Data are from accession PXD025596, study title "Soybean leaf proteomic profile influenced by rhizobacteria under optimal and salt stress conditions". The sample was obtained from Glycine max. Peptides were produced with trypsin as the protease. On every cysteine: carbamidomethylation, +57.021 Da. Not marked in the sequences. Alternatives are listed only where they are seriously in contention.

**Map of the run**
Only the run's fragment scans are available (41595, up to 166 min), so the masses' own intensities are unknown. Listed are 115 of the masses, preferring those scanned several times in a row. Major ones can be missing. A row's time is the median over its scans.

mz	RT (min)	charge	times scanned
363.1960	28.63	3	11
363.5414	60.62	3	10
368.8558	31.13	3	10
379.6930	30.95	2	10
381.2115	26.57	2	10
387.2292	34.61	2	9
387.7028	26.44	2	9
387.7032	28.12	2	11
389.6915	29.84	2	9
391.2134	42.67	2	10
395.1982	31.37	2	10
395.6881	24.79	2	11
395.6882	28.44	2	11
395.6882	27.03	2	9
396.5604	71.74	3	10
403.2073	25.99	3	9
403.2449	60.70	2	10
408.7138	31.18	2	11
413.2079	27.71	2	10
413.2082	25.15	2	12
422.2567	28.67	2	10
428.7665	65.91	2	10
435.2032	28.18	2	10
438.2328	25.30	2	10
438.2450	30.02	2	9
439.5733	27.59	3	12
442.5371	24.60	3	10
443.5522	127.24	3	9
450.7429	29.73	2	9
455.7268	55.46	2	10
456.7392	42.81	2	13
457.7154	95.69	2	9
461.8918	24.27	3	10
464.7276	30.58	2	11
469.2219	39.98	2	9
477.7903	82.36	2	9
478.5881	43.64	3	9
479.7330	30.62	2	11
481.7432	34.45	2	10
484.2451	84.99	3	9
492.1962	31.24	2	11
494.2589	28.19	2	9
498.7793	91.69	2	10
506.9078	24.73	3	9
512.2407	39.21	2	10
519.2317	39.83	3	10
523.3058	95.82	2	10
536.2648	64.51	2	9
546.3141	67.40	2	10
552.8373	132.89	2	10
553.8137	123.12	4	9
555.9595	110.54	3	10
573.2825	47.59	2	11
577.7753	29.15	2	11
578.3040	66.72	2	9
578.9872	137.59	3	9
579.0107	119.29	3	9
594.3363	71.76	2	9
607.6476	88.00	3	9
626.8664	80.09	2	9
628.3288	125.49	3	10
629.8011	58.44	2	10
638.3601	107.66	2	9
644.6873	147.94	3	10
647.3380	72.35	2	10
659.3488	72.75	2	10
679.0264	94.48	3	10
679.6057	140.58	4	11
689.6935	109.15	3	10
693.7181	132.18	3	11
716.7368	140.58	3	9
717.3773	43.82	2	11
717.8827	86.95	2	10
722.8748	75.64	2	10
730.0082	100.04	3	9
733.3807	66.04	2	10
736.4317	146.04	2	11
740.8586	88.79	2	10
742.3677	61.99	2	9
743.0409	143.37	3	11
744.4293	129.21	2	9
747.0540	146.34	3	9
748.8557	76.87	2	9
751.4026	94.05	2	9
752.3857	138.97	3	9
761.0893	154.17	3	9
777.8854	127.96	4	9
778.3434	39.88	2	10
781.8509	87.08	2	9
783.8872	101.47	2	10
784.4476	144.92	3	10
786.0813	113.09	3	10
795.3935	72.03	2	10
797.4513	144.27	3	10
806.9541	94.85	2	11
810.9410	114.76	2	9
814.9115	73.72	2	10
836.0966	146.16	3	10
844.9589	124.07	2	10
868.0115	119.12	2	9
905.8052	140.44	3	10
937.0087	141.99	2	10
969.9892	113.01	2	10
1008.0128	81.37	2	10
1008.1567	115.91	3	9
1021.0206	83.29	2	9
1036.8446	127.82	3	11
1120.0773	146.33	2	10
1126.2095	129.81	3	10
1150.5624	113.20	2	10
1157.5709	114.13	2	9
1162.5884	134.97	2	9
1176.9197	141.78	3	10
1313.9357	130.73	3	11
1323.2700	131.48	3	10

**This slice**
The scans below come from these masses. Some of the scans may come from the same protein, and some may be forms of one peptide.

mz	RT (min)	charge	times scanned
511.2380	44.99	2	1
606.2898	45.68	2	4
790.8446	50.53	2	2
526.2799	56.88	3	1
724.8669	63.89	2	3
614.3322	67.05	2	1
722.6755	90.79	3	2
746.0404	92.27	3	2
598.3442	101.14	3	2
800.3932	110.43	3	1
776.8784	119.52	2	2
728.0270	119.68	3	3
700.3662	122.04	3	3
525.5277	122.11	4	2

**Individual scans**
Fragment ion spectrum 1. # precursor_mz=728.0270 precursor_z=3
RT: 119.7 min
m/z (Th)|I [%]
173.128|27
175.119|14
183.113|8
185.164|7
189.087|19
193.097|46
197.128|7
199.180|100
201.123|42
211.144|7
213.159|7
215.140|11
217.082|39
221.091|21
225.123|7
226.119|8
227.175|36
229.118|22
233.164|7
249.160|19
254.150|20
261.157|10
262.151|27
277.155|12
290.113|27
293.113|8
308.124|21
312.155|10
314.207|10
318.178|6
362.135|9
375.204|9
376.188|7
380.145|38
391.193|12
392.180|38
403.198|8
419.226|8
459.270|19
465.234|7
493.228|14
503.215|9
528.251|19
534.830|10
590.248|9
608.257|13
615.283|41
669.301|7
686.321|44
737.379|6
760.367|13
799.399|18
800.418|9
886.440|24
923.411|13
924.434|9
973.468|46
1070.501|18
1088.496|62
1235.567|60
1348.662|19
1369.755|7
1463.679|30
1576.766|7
Peak labels:
| m/z | ion |
|---|---|
| 175.119 | y1 |
| 262.151 | y2 |
| 391.193 | y3 |
| 528.251 | y4 |
| 615.283 | y5 |
| 686.321 | y6 |
| 799.399 | y7 |
| 886.440 | y8 |
| 973.468 | y9 |
| 1088.496 | y10 |
| 1235.567 | y11 |
| 1348.662 | y12 |
| 1463.679 | y13 |
| 1576.766 | y14 |
| 227.175 | b2 |
| 314.207 | b3 |
| 669.301 | y6-NH3 |
| 199.180 | a2 |
| 173.128 | int(LS-CO) |
| 183.113 | int(LS-H2O) |
| 189.087 | int(SE-CO) |
| 201.123 | int(LS) |
| 217.082 | int(SE) |
| 229.118 | int(LD) |
| 233.164 | int(LF-CO) |
| 249.160 | int(YL-CO) |
| 261.157 | int(LF) |
| 277.155 | int(YL) |
| 293.113 | int(EY) |
| 362.135 | int(SEY-H2O) |
| 376.188 | int(DLF) |
| 380.145 | int(SEY) |
| 392.180 | int(YLD) |
| 493.228 | int(LSEY) |
Sequences that fit:
1) ILSEYLDLFDSSLASHESR - near certain, 99%
From: Peptidase M16C associated domain-containing protein (LOC100778773, A0A0R4J2L6)

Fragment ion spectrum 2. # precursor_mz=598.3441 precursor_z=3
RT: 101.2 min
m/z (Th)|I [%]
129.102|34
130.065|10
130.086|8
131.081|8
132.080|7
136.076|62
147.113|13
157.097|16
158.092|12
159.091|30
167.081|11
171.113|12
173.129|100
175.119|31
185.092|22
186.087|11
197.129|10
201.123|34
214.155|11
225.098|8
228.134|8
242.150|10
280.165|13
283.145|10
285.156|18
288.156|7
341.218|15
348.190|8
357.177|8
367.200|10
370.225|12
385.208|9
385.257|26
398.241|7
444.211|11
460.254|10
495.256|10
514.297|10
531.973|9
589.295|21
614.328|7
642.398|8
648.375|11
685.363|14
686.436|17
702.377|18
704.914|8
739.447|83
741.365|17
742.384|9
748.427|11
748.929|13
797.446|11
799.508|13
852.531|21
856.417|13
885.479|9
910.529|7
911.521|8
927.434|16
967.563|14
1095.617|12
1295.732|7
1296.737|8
Peak labels:
| m/z | ion |
|---|---|
| 175.119 | y1 |
| 385.257 | y3 |
| 514.297 | y4 |
| 642.398 | y5 |
| 739.447 | y6 |
| 370.225 | y6 2+ |
| 852.531 | y7 |
| 967.563 | y8 |
| 1095.617 | y9 |
| 1295.732 | y11 |
| 648.375 | y11 2+ |
| 704.914 | y12 2+ |
| 748.427 | y13 2+ |
| 201.123 | b2 |
| 385.208 | b4 |
| 158.092 | y1-NH3 |
| 280.165 | b3-H2O |
| 367.200 | b4-H2O |
| 173.129 | a2 |
| 157.097 | int(PS-CO) |
| 167.081 | int(PS-H2O) |
| 185.092 | int(PS) |
| 197.129 | int(VP) |
| 214.155 | int(LQ-CO) |
| 242.150 | int(LQ) |
| 288.156 | int(SLS) |
| 357.177 | int(LQD) |
| 444.211 | int(SLQD) |
| 748.929 | y13 2+ isotope |
| 1296.737 | y11 isotope |
Sequences that fit:
1) TVPSLSLQDIPKEPIR - near certain, 99%
From: Peptidase M16C associated domain-containing protein (LOC100778773, A0A0R4J2L6)

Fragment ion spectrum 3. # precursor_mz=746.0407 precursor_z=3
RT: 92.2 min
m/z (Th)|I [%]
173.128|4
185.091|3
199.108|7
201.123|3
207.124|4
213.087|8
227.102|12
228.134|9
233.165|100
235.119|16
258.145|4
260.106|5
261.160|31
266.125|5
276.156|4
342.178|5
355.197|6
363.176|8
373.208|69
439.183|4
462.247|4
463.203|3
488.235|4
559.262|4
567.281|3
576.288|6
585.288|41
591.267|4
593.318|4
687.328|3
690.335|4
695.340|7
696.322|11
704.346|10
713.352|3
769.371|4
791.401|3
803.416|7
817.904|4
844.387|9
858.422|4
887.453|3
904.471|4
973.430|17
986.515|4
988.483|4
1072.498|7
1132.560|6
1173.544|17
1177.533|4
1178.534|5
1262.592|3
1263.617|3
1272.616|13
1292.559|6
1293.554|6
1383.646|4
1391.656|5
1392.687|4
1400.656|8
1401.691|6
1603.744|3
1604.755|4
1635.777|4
Peak labels:
| m/z | ion |
|---|---|
| 276.156 | y2 |
| 373.208 | y3 |
| 488.235 | y4 |
| 585.288 | y5 |
| 713.352 | y6 |
| 844.387 | y7 |
| 973.430 | y8 |
| 1072.498 | y9 |
| 1173.544 | y10 |
| 1272.616 | y11 |
| 769.371 | y13 2+ |
| 817.904 | y14 2+ |
| 988.483 | y17 2+ |
| 261.160 | b2 |
| 258.145 | y2-H2O |
| 355.197 | y3-H2O |
| 567.281 | y5-H2O |
| 695.340 | y6-H2O |
| 696.322 | y6-NH3 |
| 1383.646 | y12-NH3 |
| 233.165 | a2 |
| 173.128 | int(VT-CO) |
| 185.091 | int(PD-CO) |
| 199.108 | int(PE-CO) |
| 201.123 | int(VT) |
| 207.124 | int(PH-CO) |
| 213.087 | int(PD) |
| 227.102 | int(PE) |
| 228.134 | int(LN) |
| 235.119 | int(PH) |
| 260.106 | int(MQ) |
| 266.125 | int(HQ) |
| 342.178 | int(LNN) |
| 363.176 | int(PHQ) |
| 439.183 | int(PDPE) |
| 462.247 | int(PHQV) |
| 463.203 | int(NNPH) |
Sequences that fit:
1) FILNNPHQVTVEMQPDPEK - near certain, 99%
From: Peptidase M16C associated domain-containing protein (LOC100778773, A0A0R4J2L6)

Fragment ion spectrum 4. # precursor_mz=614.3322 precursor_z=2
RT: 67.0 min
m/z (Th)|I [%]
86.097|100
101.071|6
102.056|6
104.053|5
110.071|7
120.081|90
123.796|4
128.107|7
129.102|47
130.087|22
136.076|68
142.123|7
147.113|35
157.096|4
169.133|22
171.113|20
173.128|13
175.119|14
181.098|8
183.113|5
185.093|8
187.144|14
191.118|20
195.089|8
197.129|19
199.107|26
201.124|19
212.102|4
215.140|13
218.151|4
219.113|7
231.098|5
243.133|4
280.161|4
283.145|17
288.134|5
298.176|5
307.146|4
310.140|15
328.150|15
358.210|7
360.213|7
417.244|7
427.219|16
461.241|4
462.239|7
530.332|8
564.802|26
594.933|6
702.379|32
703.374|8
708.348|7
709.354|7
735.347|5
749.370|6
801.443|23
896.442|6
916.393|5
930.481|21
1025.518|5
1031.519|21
Peak labels:
| m/z | ion |
|---|---|
| 147.113 | y1 |
| 417.244 | y4 |
| 530.332 | y5 |
| 702.379 | y7 |
| 801.443 | y8 |
| 930.481 | y9 |
| 1031.519 | y10 |
| 564.802 | y11 2+ |
| 197.129 | b2 |
| 298.176 | b3 |
| 427.219 | b4 |
| 129.102 | y1-H2O |
| 130.087 | y1-NH3 |
| 280.161 | b3-H2O |
| 169.133 | a2 |
| 310.140 | int(PTE-H2O) |
| 328.150 | int(PTE) |
| 86.097 | immonium L/I |
| 102.056 | immonium E |
Sequences that fit:
1) VPTEVGDINGVK - near certain, 99%
From: Peptidase M16C associated domain-containing protein (LOC100778773, A0A0R4J2L6)

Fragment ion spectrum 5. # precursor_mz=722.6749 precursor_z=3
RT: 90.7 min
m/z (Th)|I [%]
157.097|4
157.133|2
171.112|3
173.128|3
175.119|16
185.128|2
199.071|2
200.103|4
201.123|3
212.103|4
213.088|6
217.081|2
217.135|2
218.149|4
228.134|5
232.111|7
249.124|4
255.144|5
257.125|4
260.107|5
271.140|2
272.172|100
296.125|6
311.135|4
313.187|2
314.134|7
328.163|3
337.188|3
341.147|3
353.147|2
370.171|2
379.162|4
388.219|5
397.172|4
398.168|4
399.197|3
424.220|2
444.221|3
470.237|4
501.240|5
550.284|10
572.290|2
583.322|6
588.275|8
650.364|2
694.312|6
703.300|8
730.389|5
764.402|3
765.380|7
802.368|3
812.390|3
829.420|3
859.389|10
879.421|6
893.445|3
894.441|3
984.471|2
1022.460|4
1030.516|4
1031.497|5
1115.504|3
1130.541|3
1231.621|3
Peak labels:
| m/z | ion |
|---|---|
| 175.119 | y1 |
| 272.172 | y2 |
| 444.221 | y4 |
| 501.240 | y5 |
| 588.275 | y6 |
| 703.300 | y7 |
| 802.368 | y8 |
| 859.389 | y9 |
| 1022.460 | y10 |
| 271.140 | b3 |
| 399.197 | b4 |
| 470.237 | b5 |
| 583.322 | b6 |
| 730.389 | b7 |
| 255.144 | y2-NH3 |
| 370.171 | y3-NH3 |
| 157.097 | int(GV) |
| 157.133 | int(AL-CO) |
| 185.128 | int(AL) |
| 199.071 | int(DT-H2O) |
| 200.103 | int(AQ) |
| 213.088 | int(PD) |
| 217.081 | int(DT) |
| 257.125 | int(QQ) |
| 296.125 | int(PDT-H2O) |
| 313.187 | int(QAL) |
| 314.134 | int(PDT) |
| 328.163 | int(AQQ) |
Sequences that fit:
1) AAQQALFPDTTYGVDSGGDPR - near certain, 99%
From: Peptidase M16C associated domain-containing protein (LOC100778773, A0A0R4J2L6)

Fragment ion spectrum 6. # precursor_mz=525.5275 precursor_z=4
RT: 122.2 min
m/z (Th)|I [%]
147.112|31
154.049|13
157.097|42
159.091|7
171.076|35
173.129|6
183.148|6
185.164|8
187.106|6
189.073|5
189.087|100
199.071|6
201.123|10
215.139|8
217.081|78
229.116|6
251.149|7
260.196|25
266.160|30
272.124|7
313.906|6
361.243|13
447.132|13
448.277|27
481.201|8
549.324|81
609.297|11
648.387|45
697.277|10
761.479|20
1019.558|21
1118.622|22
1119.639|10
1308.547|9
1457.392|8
Peak labels:
| m/z | ion |
|---|---|
| 147.112 | y1 |
| 260.196 | y2 |
| 361.243 | y3 |
| 448.277 | y4 |
| 549.324 | y5 |
| 648.387 | y6 |
| 761.479 | y7 |
| 1019.558 | y9 |
| 1118.622 | y10 |
| 157.097 | b2 |
| 266.160 | y5-H2O 2+ |
| 171.076 | int(TS-H2O) |
| 173.129 | int(VT-CO) |
| 187.106 | int(VS) |
| 189.087 | int(TS) |
| 199.071 | int(SE-H2O) |
| 201.123 | int(VT) |
| 215.139 | int(TL) |
| 217.081 | int(SE) |
| 229.116 | int(DI) |
| 251.149 | int(IH) |
| 447.132 | int(SEDD) |
| 481.201 | int(DDIH) |
Sequences that fit:
1) GVSEDDIHKVEELVTSTLK - near certain, 99%
From: Peptidase M16C associated domain-containing protein (LOC100778773, A0A0R4J2L6)

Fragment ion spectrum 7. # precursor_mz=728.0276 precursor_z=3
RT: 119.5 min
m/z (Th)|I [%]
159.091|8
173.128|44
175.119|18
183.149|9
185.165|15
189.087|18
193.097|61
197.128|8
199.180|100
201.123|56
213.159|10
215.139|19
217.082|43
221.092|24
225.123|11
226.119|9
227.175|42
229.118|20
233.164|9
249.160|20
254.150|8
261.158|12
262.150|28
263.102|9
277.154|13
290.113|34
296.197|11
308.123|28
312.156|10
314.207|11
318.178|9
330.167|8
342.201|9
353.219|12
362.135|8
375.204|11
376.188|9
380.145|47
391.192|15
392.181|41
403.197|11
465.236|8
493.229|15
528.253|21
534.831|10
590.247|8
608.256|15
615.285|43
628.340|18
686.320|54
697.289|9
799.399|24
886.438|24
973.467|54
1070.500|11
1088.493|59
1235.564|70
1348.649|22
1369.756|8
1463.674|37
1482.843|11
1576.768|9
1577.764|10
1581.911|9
The same precursor as scan 1 and at about the same time. Recurring here: scan 1's y7, y8, y9, y10, y11, y12, y13 and y14.
Peak labels:
| m/z | ion |
|---|---|
| 175.119 | y1 |
| 262.150 | y2 |
| 391.192 | y3 |
| 528.253 | y4 |
| 615.285 | y5 |
| 686.320 | y6 |
| 799.399 | y7 |
| 886.438 | y8 |
| 973.467 | y9 |
| 1088.493 | y10 |
| 1235.564 | y11 |
| 1348.649 | y12 |
| 1463.674 | y13 |
| 1576.768 | y14 |
| 227.175 | b2 |
| 314.207 | b3 |
| 296.197 | b3-H2O |
| 199.180 | a2 |
| 173.128 | int(LS-CO) |
| 189.087 | int(SE-CO) |
| 201.123 | int(LS) |
| 217.082 | int(SE) |
| 229.118 | int(LD) |
| 233.164 | int(LF-CO) |
| 249.160 | int(YL-CO) |
| 261.158 | int(LF) |
| 263.102 | int(FD) |
| 277.154 | int(YL) |
| 312.156 | int(LSE-H2O) |
| 330.167 | int(LSE) |
| 342.201 | int(LDL) |
| 362.135 | int(SEY-H2O) |
| 376.188 | int(DLF) |
| 380.145 | int(SEY) |
| 392.181 | int(YLD) |
| 493.229 | int(LSEY) |
| 1577.764 | y14 isotope |
Sequences that fit:
1) ILSEYLDLFDSSLASHESR - near certain, 99%
From: Peptidase M16C associated domain-containing protein (LOC100778773, A0A0R4J2L6)

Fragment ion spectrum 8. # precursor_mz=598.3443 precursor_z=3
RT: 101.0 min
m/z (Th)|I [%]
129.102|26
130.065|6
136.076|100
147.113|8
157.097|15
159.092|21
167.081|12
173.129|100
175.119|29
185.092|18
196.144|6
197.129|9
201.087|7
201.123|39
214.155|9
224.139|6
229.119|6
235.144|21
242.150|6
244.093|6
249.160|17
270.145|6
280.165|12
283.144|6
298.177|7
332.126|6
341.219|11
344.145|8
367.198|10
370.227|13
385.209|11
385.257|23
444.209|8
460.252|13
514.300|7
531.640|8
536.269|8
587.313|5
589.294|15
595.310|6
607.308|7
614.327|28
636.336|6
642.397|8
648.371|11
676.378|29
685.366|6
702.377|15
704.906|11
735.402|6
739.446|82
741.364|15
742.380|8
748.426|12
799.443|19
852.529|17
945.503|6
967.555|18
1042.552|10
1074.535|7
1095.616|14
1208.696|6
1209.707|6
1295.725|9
Same precursor as scan 2 and at about the same time. The peaks in common include that scan's y6 2+, y7, y8, y9, y11, y11 2+, y12 2+ and y13 2+.
Peak labels:
| m/z | ion |
|---|---|
| 175.119 | y1 |
| 385.257 | y3 |
| 514.300 | y4 |
| 642.397 | y5 |
| 739.446 | y6 |
| 370.227 | y6 2+ |
| 852.529 | y7 |
| 967.555 | y8 |
| 1095.616 | y9 |
| 1208.696 | y10 |
| 1295.725 | y11 |
| 648.371 | y11 2+ |
| 704.906 | y12 2+ |
| 748.426 | y13 2+ |
| 531.640 | y14 3+ |
| 201.123 | b2 |
| 298.177 | b3 |
| 385.209 | b4 |
| 280.165 | b3-H2O |
| 367.198 | b4-H2O |
| 173.129 | a2 |
| 157.097 | int(PS-CO) |
| 167.081 | int(PS-H2O) |
| 185.092 | int(PS) |
| 197.129 | int(VP) |
| 214.155 | int(LQ-CO) |
| 229.119 | int(DI) |
| 242.150 | int(LQ) |
| 244.093 | int(QD) |
| 444.209 | int(SLQD) |
| 1209.707 | y10 isotope |
Sequences that fit:
1) TVPSLSLQDIPKEPIR - near certain, 99%
From: Peptidase M16C associated domain-containing protein (LOC100778773, A0A0R4J2L6)

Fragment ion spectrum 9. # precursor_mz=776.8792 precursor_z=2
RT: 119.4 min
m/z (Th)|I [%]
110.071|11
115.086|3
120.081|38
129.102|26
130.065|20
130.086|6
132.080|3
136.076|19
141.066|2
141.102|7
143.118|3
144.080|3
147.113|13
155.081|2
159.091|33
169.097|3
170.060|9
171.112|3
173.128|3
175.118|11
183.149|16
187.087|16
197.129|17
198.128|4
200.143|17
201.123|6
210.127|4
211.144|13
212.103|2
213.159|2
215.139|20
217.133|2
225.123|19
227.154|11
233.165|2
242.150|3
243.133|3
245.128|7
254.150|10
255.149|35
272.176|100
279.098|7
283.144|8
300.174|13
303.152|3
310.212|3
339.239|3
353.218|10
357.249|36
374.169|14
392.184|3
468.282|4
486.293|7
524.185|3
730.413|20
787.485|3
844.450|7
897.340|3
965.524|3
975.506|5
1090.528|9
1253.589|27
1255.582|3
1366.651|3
Peak labels:
| m/z | ion |
|---|---|
| 147.113 | y1 |
| 357.249 | y3 |
| 486.293 | y4 |
| 730.413 | y6 |
| 844.450 | y7 |
| 975.506 | y8 |
| 1090.528 | y9 |
| 1253.589 | y10 |
| 1366.651 | y11 |
| 300.174 | b2 |
| 129.102 | y1-H2O |
| 130.086 | y1-NH3 |
| 339.239 | y3-H2O |
| 468.282 | y4-H2O |
| 272.176 | a2 |
| 183.149 | int(PL-CO) |
| 211.144 | int(PL) |
| 212.103 | int(NP) |
| 217.133 | int(PF-CO) |
| 245.128 | int(PF) |
| 279.098 | int(YD) |
| 374.169 | int(PFE) |
| 392.184 | int(IYD) |
| 524.185 | int(YDMN) |
| 120.081 | immonium F |
| 136.076 | immonium Y |
| 159.091 | immonium W |
Sequences that fit:
1) WIYDMNPFEPLK - near certain, 99%
From: Peptidase M16C associated domain-containing protein (LOC100778773, A0A0R4J2L6)

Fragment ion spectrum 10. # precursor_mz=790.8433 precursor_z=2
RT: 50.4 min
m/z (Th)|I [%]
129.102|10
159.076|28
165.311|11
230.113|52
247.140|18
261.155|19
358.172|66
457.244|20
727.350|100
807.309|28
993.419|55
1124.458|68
Peak labels:
| m/z | ion |
|---|---|
| 261.155 | y2 |
| 807.309 | y7 |
| 993.419 | y9 |
| 1124.458 | y10 |
| 159.076 | b2 |
| 230.113 | b3 |
| 358.172 | b4 |
| 457.244 | b5 |
| 129.102 | y1-H2O |
Sequences that fit:
1) TGAQVMSVSNDDDNK - near certain, 99%
From: Peptidase M16C associated domain-containing protein (LOC100778773, A0A0R4J2L6)

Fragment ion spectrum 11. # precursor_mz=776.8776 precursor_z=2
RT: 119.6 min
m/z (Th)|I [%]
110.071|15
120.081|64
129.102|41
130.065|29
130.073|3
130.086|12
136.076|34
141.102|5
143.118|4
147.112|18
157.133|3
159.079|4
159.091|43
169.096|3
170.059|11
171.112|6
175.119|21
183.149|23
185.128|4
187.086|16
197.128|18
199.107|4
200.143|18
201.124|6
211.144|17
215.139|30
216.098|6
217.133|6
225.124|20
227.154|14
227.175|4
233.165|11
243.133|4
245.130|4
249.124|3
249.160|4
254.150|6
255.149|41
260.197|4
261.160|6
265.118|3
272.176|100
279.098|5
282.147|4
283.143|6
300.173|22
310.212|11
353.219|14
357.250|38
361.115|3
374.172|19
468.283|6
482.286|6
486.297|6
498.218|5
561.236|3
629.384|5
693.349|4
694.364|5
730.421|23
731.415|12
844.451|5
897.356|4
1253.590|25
Same precursor as scan 9 and at about the same time. The peaks in common include scan 9's b2, y1, y3, y4, y6, y7 and y10.
Peak labels:
| m/z | ion |
|---|---|
| 147.112 | y1 |
| 260.197 | y2 |
| 357.250 | y3 |
| 486.297 | y4 |
| 730.421 | y6 |
| 844.451 | y7 |
| 1253.590 | y10 |
| 300.173 | b2 |
| 129.102 | y1-H2O |
| 130.086 | y1-NH3 |
| 468.283 | y4-H2O |
| 272.176 | a2 |
| 183.149 | int(PL-CO) |
| 211.144 | int(PL) |
| 217.133 | int(PF-CO) |
| 245.130 | int(PF) |
| 279.098 | int(YD) |
| 374.172 | int(PFE) |
| 120.081 | immonium F |
| 136.076 | immonium Y |
| 159.091 | immonium W |
Sequences that fit:
1) WIYDMNPFEPLK - near certain, 99%
From: Peptidase M16C associated domain-containing protein (LOC100778773, A0A0R4J2L6)

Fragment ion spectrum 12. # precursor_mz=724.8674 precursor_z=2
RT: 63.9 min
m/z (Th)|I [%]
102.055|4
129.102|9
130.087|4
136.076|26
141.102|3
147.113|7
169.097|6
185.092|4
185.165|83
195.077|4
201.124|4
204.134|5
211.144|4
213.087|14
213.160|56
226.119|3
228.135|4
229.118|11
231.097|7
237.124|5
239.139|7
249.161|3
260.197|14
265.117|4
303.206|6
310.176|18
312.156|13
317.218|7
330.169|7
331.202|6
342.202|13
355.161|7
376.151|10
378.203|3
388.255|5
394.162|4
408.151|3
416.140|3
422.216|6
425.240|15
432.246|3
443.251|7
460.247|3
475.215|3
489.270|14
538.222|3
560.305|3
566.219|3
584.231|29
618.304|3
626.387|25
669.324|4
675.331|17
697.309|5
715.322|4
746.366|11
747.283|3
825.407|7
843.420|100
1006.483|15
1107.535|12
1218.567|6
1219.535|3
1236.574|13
Peak labels:
| m/z | ion |
|---|---|
| 147.113 | y1 |
| 260.197 | y2 |
| 432.246 | y4 |
| 489.270 | y5 |
| 618.304 | y6 |
| 675.331 | y7 |
| 746.366 | y8 |
| 843.420 | y9 |
| 422.216 | y9 2+ |
| 1006.483 | y10 |
| 1107.535 | y11 |
| 1236.574 | y12 |
| 213.160 | b2 |
| 342.202 | b3 |
| 443.251 | b4 |
| 129.102 | y1-H2O |
| 130.087 | y1-NH3 |
| 825.407 | y9-H2O |
| 1218.567 | y12-H2O |
| 425.240 | b4-H2O |
| 185.165 | a2 |
| 141.102 | int(PA-CO) |
| 169.097 | int(PA) |
| 201.124 | int(VE-CO) |
| 213.087 | int(ET-H2O) |
| 226.119 | int(PAG) |
| 229.118 | int(VE) |
| 231.097 | int(ET) |
| 237.124 | int(TY-CO) |
| 265.117 | int(TY) |
| 355.161 | int(PAGE) |
| 376.151 | int(ETY-H2O) |
| 394.162 | int(ETY) |
| 102.055 | immonium E |
| 136.076 | immonium Y |
Sequences that fit:
1) IVETYPAGEGGDLK - near certain, 99%
From: Peptidase M16C associated domain-containing protein (LOC100778773, A0A0R4J2L6)

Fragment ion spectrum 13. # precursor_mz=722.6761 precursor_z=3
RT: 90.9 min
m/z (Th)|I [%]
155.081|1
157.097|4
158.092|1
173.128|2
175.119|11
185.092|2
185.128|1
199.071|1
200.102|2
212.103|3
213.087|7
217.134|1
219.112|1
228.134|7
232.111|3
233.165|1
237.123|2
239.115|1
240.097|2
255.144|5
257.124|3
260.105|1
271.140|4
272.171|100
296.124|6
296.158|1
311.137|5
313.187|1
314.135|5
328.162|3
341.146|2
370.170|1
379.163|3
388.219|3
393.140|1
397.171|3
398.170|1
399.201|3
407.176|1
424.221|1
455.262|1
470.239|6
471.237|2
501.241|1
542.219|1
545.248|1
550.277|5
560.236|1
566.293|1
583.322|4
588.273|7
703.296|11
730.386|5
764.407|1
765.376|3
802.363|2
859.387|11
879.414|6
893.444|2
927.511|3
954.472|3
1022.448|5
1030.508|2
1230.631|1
Same precursor as scan 5 and at about the same time. Shared peaks include scan 5's y1, y2, y5, y6, y7, y8, y9 and y10.
Peak labels:
| m/z | ion |
|---|---|
| 175.119 | y1 |
| 272.171 | y2 |
| 501.241 | y5 |
| 588.273 | y6 |
| 703.296 | y7 |
| 802.363 | y8 |
| 859.387 | y9 |
| 1022.448 | y10 |
| 271.140 | b3 |
| 399.201 | b4 |
| 470.239 | b5 |
| 583.322 | b6 |
| 730.386 | b7 |
| 158.092 | y1-NH3 |
| 255.144 | y2-NH3 |
| 370.170 | y3-NH3 |
| 566.293 | b6-NH3 |
| 157.097 | int(GV) |
| 185.092 | int(PD-CO) |
| 185.128 | int(AL) |
| 200.102 | int(AQ) |
| 213.087 | int(PD) |
| 257.124 | int(QQ) |
| 296.124 | int(PDT-H2O) |
| 313.187 | int(QAL) |
| 314.135 | int(PDT) |
| 328.162 | int(AQQ) |
Sequences that fit:
1) AAQQALFPDTTYGVDSGGDPR - near certain, 99%
From: Peptidase M16C associated domain-containing protein (LOC100778773, A0A0R4J2L6)

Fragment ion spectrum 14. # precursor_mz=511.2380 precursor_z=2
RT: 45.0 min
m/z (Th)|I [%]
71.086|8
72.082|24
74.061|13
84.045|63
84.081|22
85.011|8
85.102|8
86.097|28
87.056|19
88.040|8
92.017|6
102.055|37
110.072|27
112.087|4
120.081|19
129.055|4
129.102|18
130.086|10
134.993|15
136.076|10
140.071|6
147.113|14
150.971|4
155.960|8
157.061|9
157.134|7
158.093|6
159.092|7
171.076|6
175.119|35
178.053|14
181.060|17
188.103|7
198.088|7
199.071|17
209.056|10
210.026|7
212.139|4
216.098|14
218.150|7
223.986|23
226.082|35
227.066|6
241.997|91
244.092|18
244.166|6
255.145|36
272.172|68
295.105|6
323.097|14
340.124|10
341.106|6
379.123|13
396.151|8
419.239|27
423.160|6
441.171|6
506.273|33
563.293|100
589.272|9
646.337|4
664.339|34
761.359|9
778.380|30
Peak labels:
| m/z | ion |
|---|---|
| 175.119 | y1 |
| 272.172 | y2 |
| 419.239 | y3 |
| 506.273 | y4 |
| 563.293 | y5 |
| 664.339 | y6 |
| 778.380 | y7 |
| 244.092 | b2 |
| 158.093 | y1-NH3 |
| 255.145 | y2-NH3 |
| 761.359 | y7-NH3 |
| 226.082 | b2-H2O |
| 227.066 | b2-NH3 |
| 340.124 | b3-H2O |
| 341.106 | b3-NH3 |
| 441.171 | b4-H2O |
| 102.055 | a1 |
| 216.098 | a2 |
| 74.061 | immonium T |
| 84.045 | immonium E-H2O |
| 87.056 | immonium N |
| 112.087 | immonium R-NH3 |
| 120.081 | immonium F |
Sequences that fit:
1) ENNTGSFPR - near certain, 99%
From: Peptidase M16C associated domain-containing protein (LOC100778773, A0A0R4J2L6)

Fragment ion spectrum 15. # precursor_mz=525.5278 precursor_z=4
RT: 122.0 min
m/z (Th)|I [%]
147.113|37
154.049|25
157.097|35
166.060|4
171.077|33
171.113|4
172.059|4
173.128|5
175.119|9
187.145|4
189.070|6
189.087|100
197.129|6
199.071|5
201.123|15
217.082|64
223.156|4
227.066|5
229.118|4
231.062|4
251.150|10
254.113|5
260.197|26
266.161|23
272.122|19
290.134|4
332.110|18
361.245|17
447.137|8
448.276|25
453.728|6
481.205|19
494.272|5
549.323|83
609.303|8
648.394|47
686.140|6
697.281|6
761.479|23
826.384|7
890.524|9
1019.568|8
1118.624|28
The same precursor as scan 6 and at about the same time. Recurring here: scan 6's y2, y3, y4, y5, y6, y7, y9 and y10.
Peak labels:
| m/z | ion |
|---|---|
| 147.113 | y1 |
| 260.197 | y2 |
| 361.245 | y3 |
| 448.276 | y4 |
| 549.323 | y5 |
| 648.394 | y6 |
| 761.479 | y7 |
| 890.524 | y8 |
| 1019.568 | y9 |
| 1118.624 | y10 |
| 157.097 | b2 |
| 266.161 | y5-H2O 2+ |
| 171.077 | int(TS-H2O) |
| 173.128 | int(VT-CO) |
| 189.087 | int(TS) |
| 199.071 | int(SE-H2O) |
| 201.123 | int(VT) |
| 217.082 | int(SE) |
| 223.156 | int(IH-CO) |
| 229.118 | int(DI) |
| 231.062 | int(DD) |
| 251.150 | int(IH) |
| 272.122 | int(TST-H2O) |
| 290.134 | int(TST) |
| 332.110 | int(SED) |
| 447.137 | int(SEDD) |
| 481.205 | int(DDIH) |
| 494.272 | int(DIHK) |
Sequences that fit:
1) GVSEDDIHKVEELVTSTLK - near certain, 99%
From: Peptidase M16C associated domain-containing protein (LOC100778773, A0A0R4J2L6)

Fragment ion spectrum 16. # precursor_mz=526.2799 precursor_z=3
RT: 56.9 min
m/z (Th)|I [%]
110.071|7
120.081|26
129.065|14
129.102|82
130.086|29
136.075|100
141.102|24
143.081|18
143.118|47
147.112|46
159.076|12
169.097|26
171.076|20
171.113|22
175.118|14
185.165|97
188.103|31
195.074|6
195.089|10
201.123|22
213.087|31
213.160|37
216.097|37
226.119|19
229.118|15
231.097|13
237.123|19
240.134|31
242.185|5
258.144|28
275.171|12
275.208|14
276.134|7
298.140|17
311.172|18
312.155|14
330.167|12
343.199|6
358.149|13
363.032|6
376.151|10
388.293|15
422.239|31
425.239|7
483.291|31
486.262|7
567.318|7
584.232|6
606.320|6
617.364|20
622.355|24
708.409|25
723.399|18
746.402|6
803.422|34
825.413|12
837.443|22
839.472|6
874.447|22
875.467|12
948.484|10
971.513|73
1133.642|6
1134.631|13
Relative to scan 12, this peptide measures about 128.10 Da heavier. The peaks in common include that scan's b2 and y1. Moved by the same mass: scan 12's y2 to 388.293 (y3 here), y5 to 617.364 (y6 here), y6 to 746.402 (y7 here), y7 to 803.422 (y8 here), y9 to 971.513 (y10 here).
Peak labels:
| m/z | ion |
|---|---|
| 147.112 | y1 |
| 275.208 | y2 |
| 388.293 | y3 |
| 617.364 | y6 |
| 746.402 | y7 |
| 803.422 | y8 |
| 971.513 | y10 |
| 486.262 | y10 2+ |
| 213.160 | b2 |
| 606.320 | b5 |
| 129.102 | y1-H2O |
| 130.086 | y1-NH3 |
| 425.239 | b4-H2O |
| 185.165 | a2 |
| 226.119 | int(PAG) |
| 312.155 | int(VET-H2O) |
| 330.167 | int(VET) |
| 136.075 | immonium Y |
Sequences that fit:
1) IVETYPAGEGGDLKK - near certain, 99%
From: Peptidase M16C associated domain-containing protein (LOC100778773, A0A0R4J2L6)

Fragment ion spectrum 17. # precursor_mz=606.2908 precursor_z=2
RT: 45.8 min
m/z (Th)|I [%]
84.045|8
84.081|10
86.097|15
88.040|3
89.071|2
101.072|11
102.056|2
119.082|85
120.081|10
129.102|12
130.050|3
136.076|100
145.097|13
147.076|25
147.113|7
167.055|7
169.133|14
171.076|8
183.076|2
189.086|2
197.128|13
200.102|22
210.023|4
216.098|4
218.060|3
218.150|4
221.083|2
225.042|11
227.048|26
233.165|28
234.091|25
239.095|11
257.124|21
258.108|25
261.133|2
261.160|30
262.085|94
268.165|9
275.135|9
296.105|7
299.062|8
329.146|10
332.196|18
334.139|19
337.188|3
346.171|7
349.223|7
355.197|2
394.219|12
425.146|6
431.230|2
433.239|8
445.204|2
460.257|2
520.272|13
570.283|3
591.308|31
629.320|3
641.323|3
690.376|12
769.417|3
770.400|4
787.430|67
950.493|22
Peak labels:
| m/z | ion |
|---|---|
| 147.113 | y1 |
| 218.150 | y2 |
| 332.196 | y3 |
| 433.239 | y4 |
| 520.272 | y5 |
| 591.308 | y6 |
| 690.376 | y7 |
| 787.430 | y8 |
| 394.219 | y8 2+ |
| 950.493 | y9 |
| 262.085 | b2 |
| 425.146 | b3 |
| 129.102 | y1-H2O |
| 769.417 | y8-H2O |
| 770.400 | y8-NH3 |
| 234.091 | a2 |
| 169.133 | int(PV-CO) |
| 171.076 | int(ST-H2O) |
| 189.086 | int(ST) |
| 197.128 | int(PV) |
| 216.098 | int(TN) |
| 268.165 | int(PVA) |
| 355.197 | int(PVAS) |
| 431.230 | int(YPVA) |
| 84.081 | immonium K-NH3 |
| 136.076 | immonium Y |
Sequences that fit:
1) TCYPVASTNAK - near certain, 99%
From: Peptidase M16C associated domain-containing protein (LOC100778773, A0A0R4J2L6)

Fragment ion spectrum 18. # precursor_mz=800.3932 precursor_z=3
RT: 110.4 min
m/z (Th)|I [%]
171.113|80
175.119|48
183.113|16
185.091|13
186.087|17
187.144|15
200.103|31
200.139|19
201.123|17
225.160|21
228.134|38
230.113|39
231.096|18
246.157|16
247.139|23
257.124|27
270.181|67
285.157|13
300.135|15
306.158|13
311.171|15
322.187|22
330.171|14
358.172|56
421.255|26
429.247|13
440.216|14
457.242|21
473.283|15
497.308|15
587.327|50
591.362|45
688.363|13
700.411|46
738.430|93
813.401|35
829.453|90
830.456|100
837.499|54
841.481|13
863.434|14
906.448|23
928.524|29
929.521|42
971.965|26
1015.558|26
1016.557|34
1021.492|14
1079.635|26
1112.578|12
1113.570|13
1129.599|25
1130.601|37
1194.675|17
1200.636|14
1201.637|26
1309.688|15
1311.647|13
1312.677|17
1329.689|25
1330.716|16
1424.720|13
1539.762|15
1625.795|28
Against scan 10, the neutral mass is about 818.49 Da heavier. The peaks in common include scan 10's b3, b4 and b5. Moved by the same mass: scan 10's y2 to 1079.635 (y9 here), y7 to 1625.795 (y14 here).
Peak labels:
| m/z | ion |
|---|---|
| 175.119 | y1 |
| 322.187 | y2 |
| 421.255 | y3 |
| 591.362 | y5 |
| 738.430 | y6 |
| 837.499 | y7 |
| 1079.635 | y9 |
| 1194.675 | y10 |
| 1309.688 | y11 |
| 1424.720 | y12 |
| 1625.795 | y14 |
| 813.401 | y14 2+ |
| 906.448 | y16 2+ |
| 971.965 | y17 2+ |
| 230.113 | b3 |
| 358.172 | b4 |
| 457.242 | b5 |
| 440.216 | b5-NH3 |
| 429.247 | a5 |
| 257.124 | int(GAQ) |
Sequences that fit:
1) TGAQVMSVSNDDDNKVFGIVFR - near certain, 99%
From: Peptidase M16C associated domain-containing protein (LOC100778773, A0A0R4J2L6)
Likely interfering peptide: VAVLGGITEVQGAANSVEINNLAR (3+), giving b2 171.113, y2 246.157, b3 270.181, y4 473.283, b6 497.308, y5 587.327, y6 700.411, y7 829.453, y8 928.524, y9 1015.558, y10 1129.599, y11 1200.636

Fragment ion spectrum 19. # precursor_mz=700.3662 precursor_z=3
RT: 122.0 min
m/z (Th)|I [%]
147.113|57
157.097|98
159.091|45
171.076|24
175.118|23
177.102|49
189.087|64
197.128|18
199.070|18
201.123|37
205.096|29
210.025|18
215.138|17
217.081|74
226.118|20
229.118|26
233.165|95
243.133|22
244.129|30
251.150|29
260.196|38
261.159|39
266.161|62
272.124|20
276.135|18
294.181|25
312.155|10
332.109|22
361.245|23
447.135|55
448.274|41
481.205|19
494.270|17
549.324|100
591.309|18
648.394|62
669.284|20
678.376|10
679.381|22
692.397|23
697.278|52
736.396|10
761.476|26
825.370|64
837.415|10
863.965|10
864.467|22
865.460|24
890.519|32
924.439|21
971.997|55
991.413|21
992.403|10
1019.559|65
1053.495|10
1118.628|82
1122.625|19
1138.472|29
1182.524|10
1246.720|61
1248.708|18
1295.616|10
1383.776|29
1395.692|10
The same neutral mass as scan 6, at another charge and at about the same time. The peaks in common include that scan's y2, y3, y4, y5, y6, y7, y9 and y10.
Peak labels:
| m/z | ion |
|---|---|
| 147.113 | y1 |
| 260.196 | y2 |
| 361.245 | y3 |
| 448.274 | y4 |
| 549.324 | y5 |
| 648.394 | y6 |
| 761.476 | y7 |
| 890.519 | y8 |
| 1019.559 | y9 |
| 1118.628 | y10 |
| 1246.720 | y11 |
| 1383.776 | y12 |
| 692.397 | y12 2+ |
| 863.965 | y15 2+ |
| 971.997 | y17 2+ |
| 157.097 | b2 |
| 244.129 | b3 |
| 266.161 | y5-H2O 2+ |
| 226.118 | b3-H2O |
| 171.076 | int(TS-H2O) |
| 189.087 | int(TS) |
| 197.128 | int(TL-H2O) |
| 199.070 | int(SE-H2O) |
| 201.123 | int(VT) |
| 215.138 | int(TL) |
| 217.081 | int(SE) |
| 229.118 | int(DI) |
| 243.133 | int(EL) |
| 251.150 | int(IH) |
| 332.109 | int(SED) |
| 447.135 | int(SEDD) |
| 481.205 | int(DDIH) |
| 494.270 | int(DIHK) |
Sequences that fit:
1) GVSEDDIHKVEELVTSTLK - near certain, 99%
From: Peptidase M16C associated domain-containing protein (LOC100778773, A0A0R4J2L6)

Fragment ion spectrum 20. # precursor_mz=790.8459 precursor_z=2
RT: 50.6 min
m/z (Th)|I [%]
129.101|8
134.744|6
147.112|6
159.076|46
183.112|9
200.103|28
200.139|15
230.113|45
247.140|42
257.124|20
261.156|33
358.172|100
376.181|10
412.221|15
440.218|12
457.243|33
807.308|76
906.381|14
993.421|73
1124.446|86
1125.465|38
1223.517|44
The same precursor as scan 10 and at about the same time. Shared peaks include scan 10's b2, b3, b4, b5, y2, y7, y9 and y10.
Peak labels:
| m/z | ion |
|---|---|
| 147.112 | y1 |
| 261.156 | y2 |
| 376.181 | y3 |
| 807.308 | y7 |
| 906.381 | y8 |
| 993.421 | y9 |
| 1124.446 | y10 |
| 1223.517 | y11 |
| 159.076 | b2 |
| 230.113 | b3 |
| 358.172 | b4 |
| 457.243 | b5 |
| 129.101 | y1-H2O |
| 440.218 | b5-NH3 |
| 200.103 | int(AQ) |
| 257.124 | int(GAQ) |
Sequences that fit:
1) TGAQVMSVSNDDDNK - near certain, 99%
From: Peptidase M16C associated domain-containing protein (LOC100778773, A0A0R4J2L6)

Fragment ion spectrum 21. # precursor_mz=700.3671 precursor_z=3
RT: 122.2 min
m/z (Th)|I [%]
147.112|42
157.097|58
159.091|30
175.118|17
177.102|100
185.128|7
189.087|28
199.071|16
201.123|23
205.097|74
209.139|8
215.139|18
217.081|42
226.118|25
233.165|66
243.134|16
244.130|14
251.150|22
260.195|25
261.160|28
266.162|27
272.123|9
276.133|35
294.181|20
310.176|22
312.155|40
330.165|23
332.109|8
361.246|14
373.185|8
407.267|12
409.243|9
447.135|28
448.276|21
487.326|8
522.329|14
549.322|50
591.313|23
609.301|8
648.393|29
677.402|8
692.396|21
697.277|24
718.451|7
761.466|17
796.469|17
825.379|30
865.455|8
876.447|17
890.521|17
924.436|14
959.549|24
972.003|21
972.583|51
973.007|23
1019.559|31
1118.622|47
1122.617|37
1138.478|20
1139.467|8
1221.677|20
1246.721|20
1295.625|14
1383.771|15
Same neutral mass as scan 6, at another charge and at about the same time. Recurring here: that scan's y2, y3, y4, y5, y6, y7, y9 and y10.
Peak labels:
| m/z | ion |
|---|---|
| 147.112 | y1 |
| 260.195 | y2 |
| 361.246 | y3 |
| 448.276 | y4 |
| 549.322 | y5 |
| 648.393 | y6 |
| 761.466 | y7 |
| 890.521 | y8 |
| 1019.559 | y9 |
| 1118.622 | y10 |
| 1246.721 | y11 |
| 1383.771 | y12 |
| 692.396 | y12 2+ |
| 972.003 | y17 2+ |
| 157.097 | b2 |
| 244.130 | b3 |
| 266.162 | y5-H2O 2+ |
| 226.118 | b3-H2O |
| 332.109 | int(SED) |
| 447.135 | int(SEDD) |
Sequences that fit:
1) GVSEDDIHKVEELVTSTLK - near certain, 99%
From: Peptidase M16C associated domain-containing protein (LOC100778773, A0A0R4J2L6)

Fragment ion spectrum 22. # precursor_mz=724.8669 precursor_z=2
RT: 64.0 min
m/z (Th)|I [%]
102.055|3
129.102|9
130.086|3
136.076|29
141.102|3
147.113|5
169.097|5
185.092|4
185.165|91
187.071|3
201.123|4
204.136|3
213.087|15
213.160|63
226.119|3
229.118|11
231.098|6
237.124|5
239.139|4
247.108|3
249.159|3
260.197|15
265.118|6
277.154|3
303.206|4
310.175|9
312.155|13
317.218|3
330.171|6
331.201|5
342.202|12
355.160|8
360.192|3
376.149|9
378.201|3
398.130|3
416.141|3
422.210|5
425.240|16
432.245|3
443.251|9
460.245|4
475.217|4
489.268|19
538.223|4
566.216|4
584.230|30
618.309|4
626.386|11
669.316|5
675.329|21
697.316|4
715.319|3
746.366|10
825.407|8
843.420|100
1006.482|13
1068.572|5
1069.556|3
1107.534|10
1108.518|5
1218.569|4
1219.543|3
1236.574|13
The same precursor as scan 12 and at about the same time. Recurring here: that scan's y6, y7, y8, y9, y9 2+, y10, y11 and y12.
Peak labels:
| m/z | ion |
|---|---|
| 147.113 | y1 |
| 260.197 | y2 |
| 432.245 | y4 |
| 489.268 | y5 |
| 618.309 | y6 |
| 675.329 | y7 |
| 746.366 | y8 |
| 843.420 | y9 |
| 422.210 | y9 2+ |
| 1006.482 | y10 |
| 1107.534 | y11 |
| 1236.574 | y12 |
| 213.160 | b2 |
| 342.202 | b3 |
| 443.251 | b4 |
| 129.102 | y1-H2O |
| 130.086 | y1-NH3 |
| 825.407 | y9-H2O |
| 1218.569 | y12-H2O |
| 1219.543 | y12-NH3 |
| 425.240 | b4-H2O |
| 185.165 | a2 |
| 141.102 | int(PA-CO) |
| 169.097 | int(PA) |
| 187.071 | int(GE) |
| 201.123 | int(VE-CO) |
| 213.087 | int(ET-H2O) |
| 226.119 | int(PAG) |
| 229.118 | int(VE) |
| 231.098 | int(ET) |
| 237.124 | int(TY-CO) |
| 247.108 | int(TY-H2O) |
| 265.118 | int(TY) |
| 355.160 | int(PAGE) |
| 102.055 | immonium E |
| 136.076 | immonium Y |
Sequences that fit:
1) IVETYPAGEGGDLK - near certain, 99%
From: Peptidase M16C associated domain-containing protein (LOC100778773, A0A0R4J2L6)

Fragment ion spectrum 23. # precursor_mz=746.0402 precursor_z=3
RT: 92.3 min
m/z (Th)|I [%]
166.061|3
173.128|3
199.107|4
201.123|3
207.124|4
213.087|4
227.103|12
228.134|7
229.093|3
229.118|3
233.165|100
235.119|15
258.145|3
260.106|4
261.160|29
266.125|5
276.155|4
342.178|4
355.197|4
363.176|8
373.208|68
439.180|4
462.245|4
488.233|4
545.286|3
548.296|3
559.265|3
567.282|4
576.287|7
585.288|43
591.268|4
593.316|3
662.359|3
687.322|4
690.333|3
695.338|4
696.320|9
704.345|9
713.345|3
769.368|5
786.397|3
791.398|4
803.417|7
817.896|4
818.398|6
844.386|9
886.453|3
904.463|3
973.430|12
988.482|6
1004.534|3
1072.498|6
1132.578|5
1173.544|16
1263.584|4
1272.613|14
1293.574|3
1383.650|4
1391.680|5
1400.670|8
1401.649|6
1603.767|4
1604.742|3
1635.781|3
The same precursor as scan 3 and at about the same time. Recurring here: that scan's y7, y8, y9, y10, y11, y13 2+, y14 2+ and y17 2+.
Peak labels:
| m/z | ion |
|---|---|
| 276.155 | y2 |
| 373.208 | y3 |
| 488.233 | y4 |
| 585.288 | y5 |
| 713.345 | y6 |
| 844.386 | y7 |
| 973.430 | y8 |
| 1072.498 | y9 |
| 1173.544 | y10 |
| 1272.613 | y11 |
| 1400.670 | y12 |
| 769.368 | y13 2+ |
| 817.896 | y14 2+ |
| 988.482 | y17 2+ |
| 261.160 | b2 |
| 258.145 | y2-H2O |
| 355.197 | y3-H2O |
| 567.282 | y5-H2O |
| 695.338 | y6-H2O |
| 696.320 | y6-NH3 |
| 1383.650 | y12-NH3 |
| 233.165 | a2 |
| 173.128 | int(VT-CO) |
| 199.107 | int(PE-CO) |
| 201.123 | int(VT) |
| 207.124 | int(PH-CO) |
| 213.087 | int(PD) |
| 227.103 | int(PE) |
| 228.134 | int(LN) |
| 229.093 | int(NN) |
| 229.118 | int(VE) |
| 235.119 | int(PH) |
| 260.106 | int(MQ) |
| 266.125 | int(HQ) |
| 342.178 | int(LNN) |
| 363.176 | int(PHQ) |
| 439.180 | int(PDPE) |
| 462.245 | int(PHQV) |
| 662.359 | int(PHQVTV) |
| 818.398 | y14 2+ isotope |
Sequences that fit:
1) FILNNPHQVTVEMQPDPEK - near certain, 99%
From: Peptidase M16C associated domain-containing protein (LOC100778773, A0A0R4J2L6)

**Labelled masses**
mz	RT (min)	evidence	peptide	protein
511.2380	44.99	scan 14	ENNTGSFPR	Peptidase M16C associated domain-containing protein (A0A0R4J2L6)
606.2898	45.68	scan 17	TCYPVASTNAK	Peptidase M16C associated domain-containing protein (A0A0R4J2L6)
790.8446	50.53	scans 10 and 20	TGAQVMSVSNDDDNK	Peptidase M16C associated domain-containing protein (A0A0R4J2L6)
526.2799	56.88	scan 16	IVETYPAGEGGDLKK	Peptidase M16C associated domain-containing protein (A0A0R4J2L6)
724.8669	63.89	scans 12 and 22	IVETYPAGEGGDLK	Peptidase M16C associated domain-containing protein (A0A0R4J2L6)
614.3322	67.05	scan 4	VPTEVGDINGVK	Peptidase M16C associated domain-containing protein (A0A0R4J2L6)
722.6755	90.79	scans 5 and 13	AAQQALFPDTTYGVDSGGDPR	Peptidase M16C associated domain-containing protein (A0A0R4J2L6)
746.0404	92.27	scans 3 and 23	FILNNPHQVTVEMQPDPEK	Peptidase M16C associated domain-containing protein (A0A0R4J2L6)
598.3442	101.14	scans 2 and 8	TVPSLSLQDIPKEPIR	Peptidase M16C associated domain-containing protein (A0A0R4J2L6)
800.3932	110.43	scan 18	TGAQVMSVSNDDDNKVFGIVFR	Peptidase M16C associated domain-containing protein (A0A0R4J2L6)
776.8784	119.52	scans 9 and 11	WIYDMNPFEPLK	Peptidase M16C associated domain-containing protein (A0A0R4J2L6)
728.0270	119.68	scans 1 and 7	ILSEYLDLFDSSLASHESR	Peptidase M16C associated domain-containing protein (A0A0R4J2L6)
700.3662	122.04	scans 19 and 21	GVSEDDIHKVEELVTSTLK	Peptidase M16C associated domain-containing protein (A0A0R4J2L6)
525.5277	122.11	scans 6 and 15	GVSEDDIHKVEELVTSTLK	Peptidase M16C associated domain-containing protein (A0A0R4J2L6)

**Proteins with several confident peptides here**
- Scans 1, 2, 3, 4, 5, 6, 7, 8, 9, 10, 11, 12, 13, 14, 15, 16, 17, 18, 19, 20, 21, 22 and 23: 13 peptides of Peptidase M16C associated domain-containing protein (LOC100778773, A0A0R4J2L6). These scans cover residues 128-149, 200-210, 275-295, 334-352, 365-379, 450-468, 493-501, 513-524, 552-570 and 619-646 of its 1078 residues.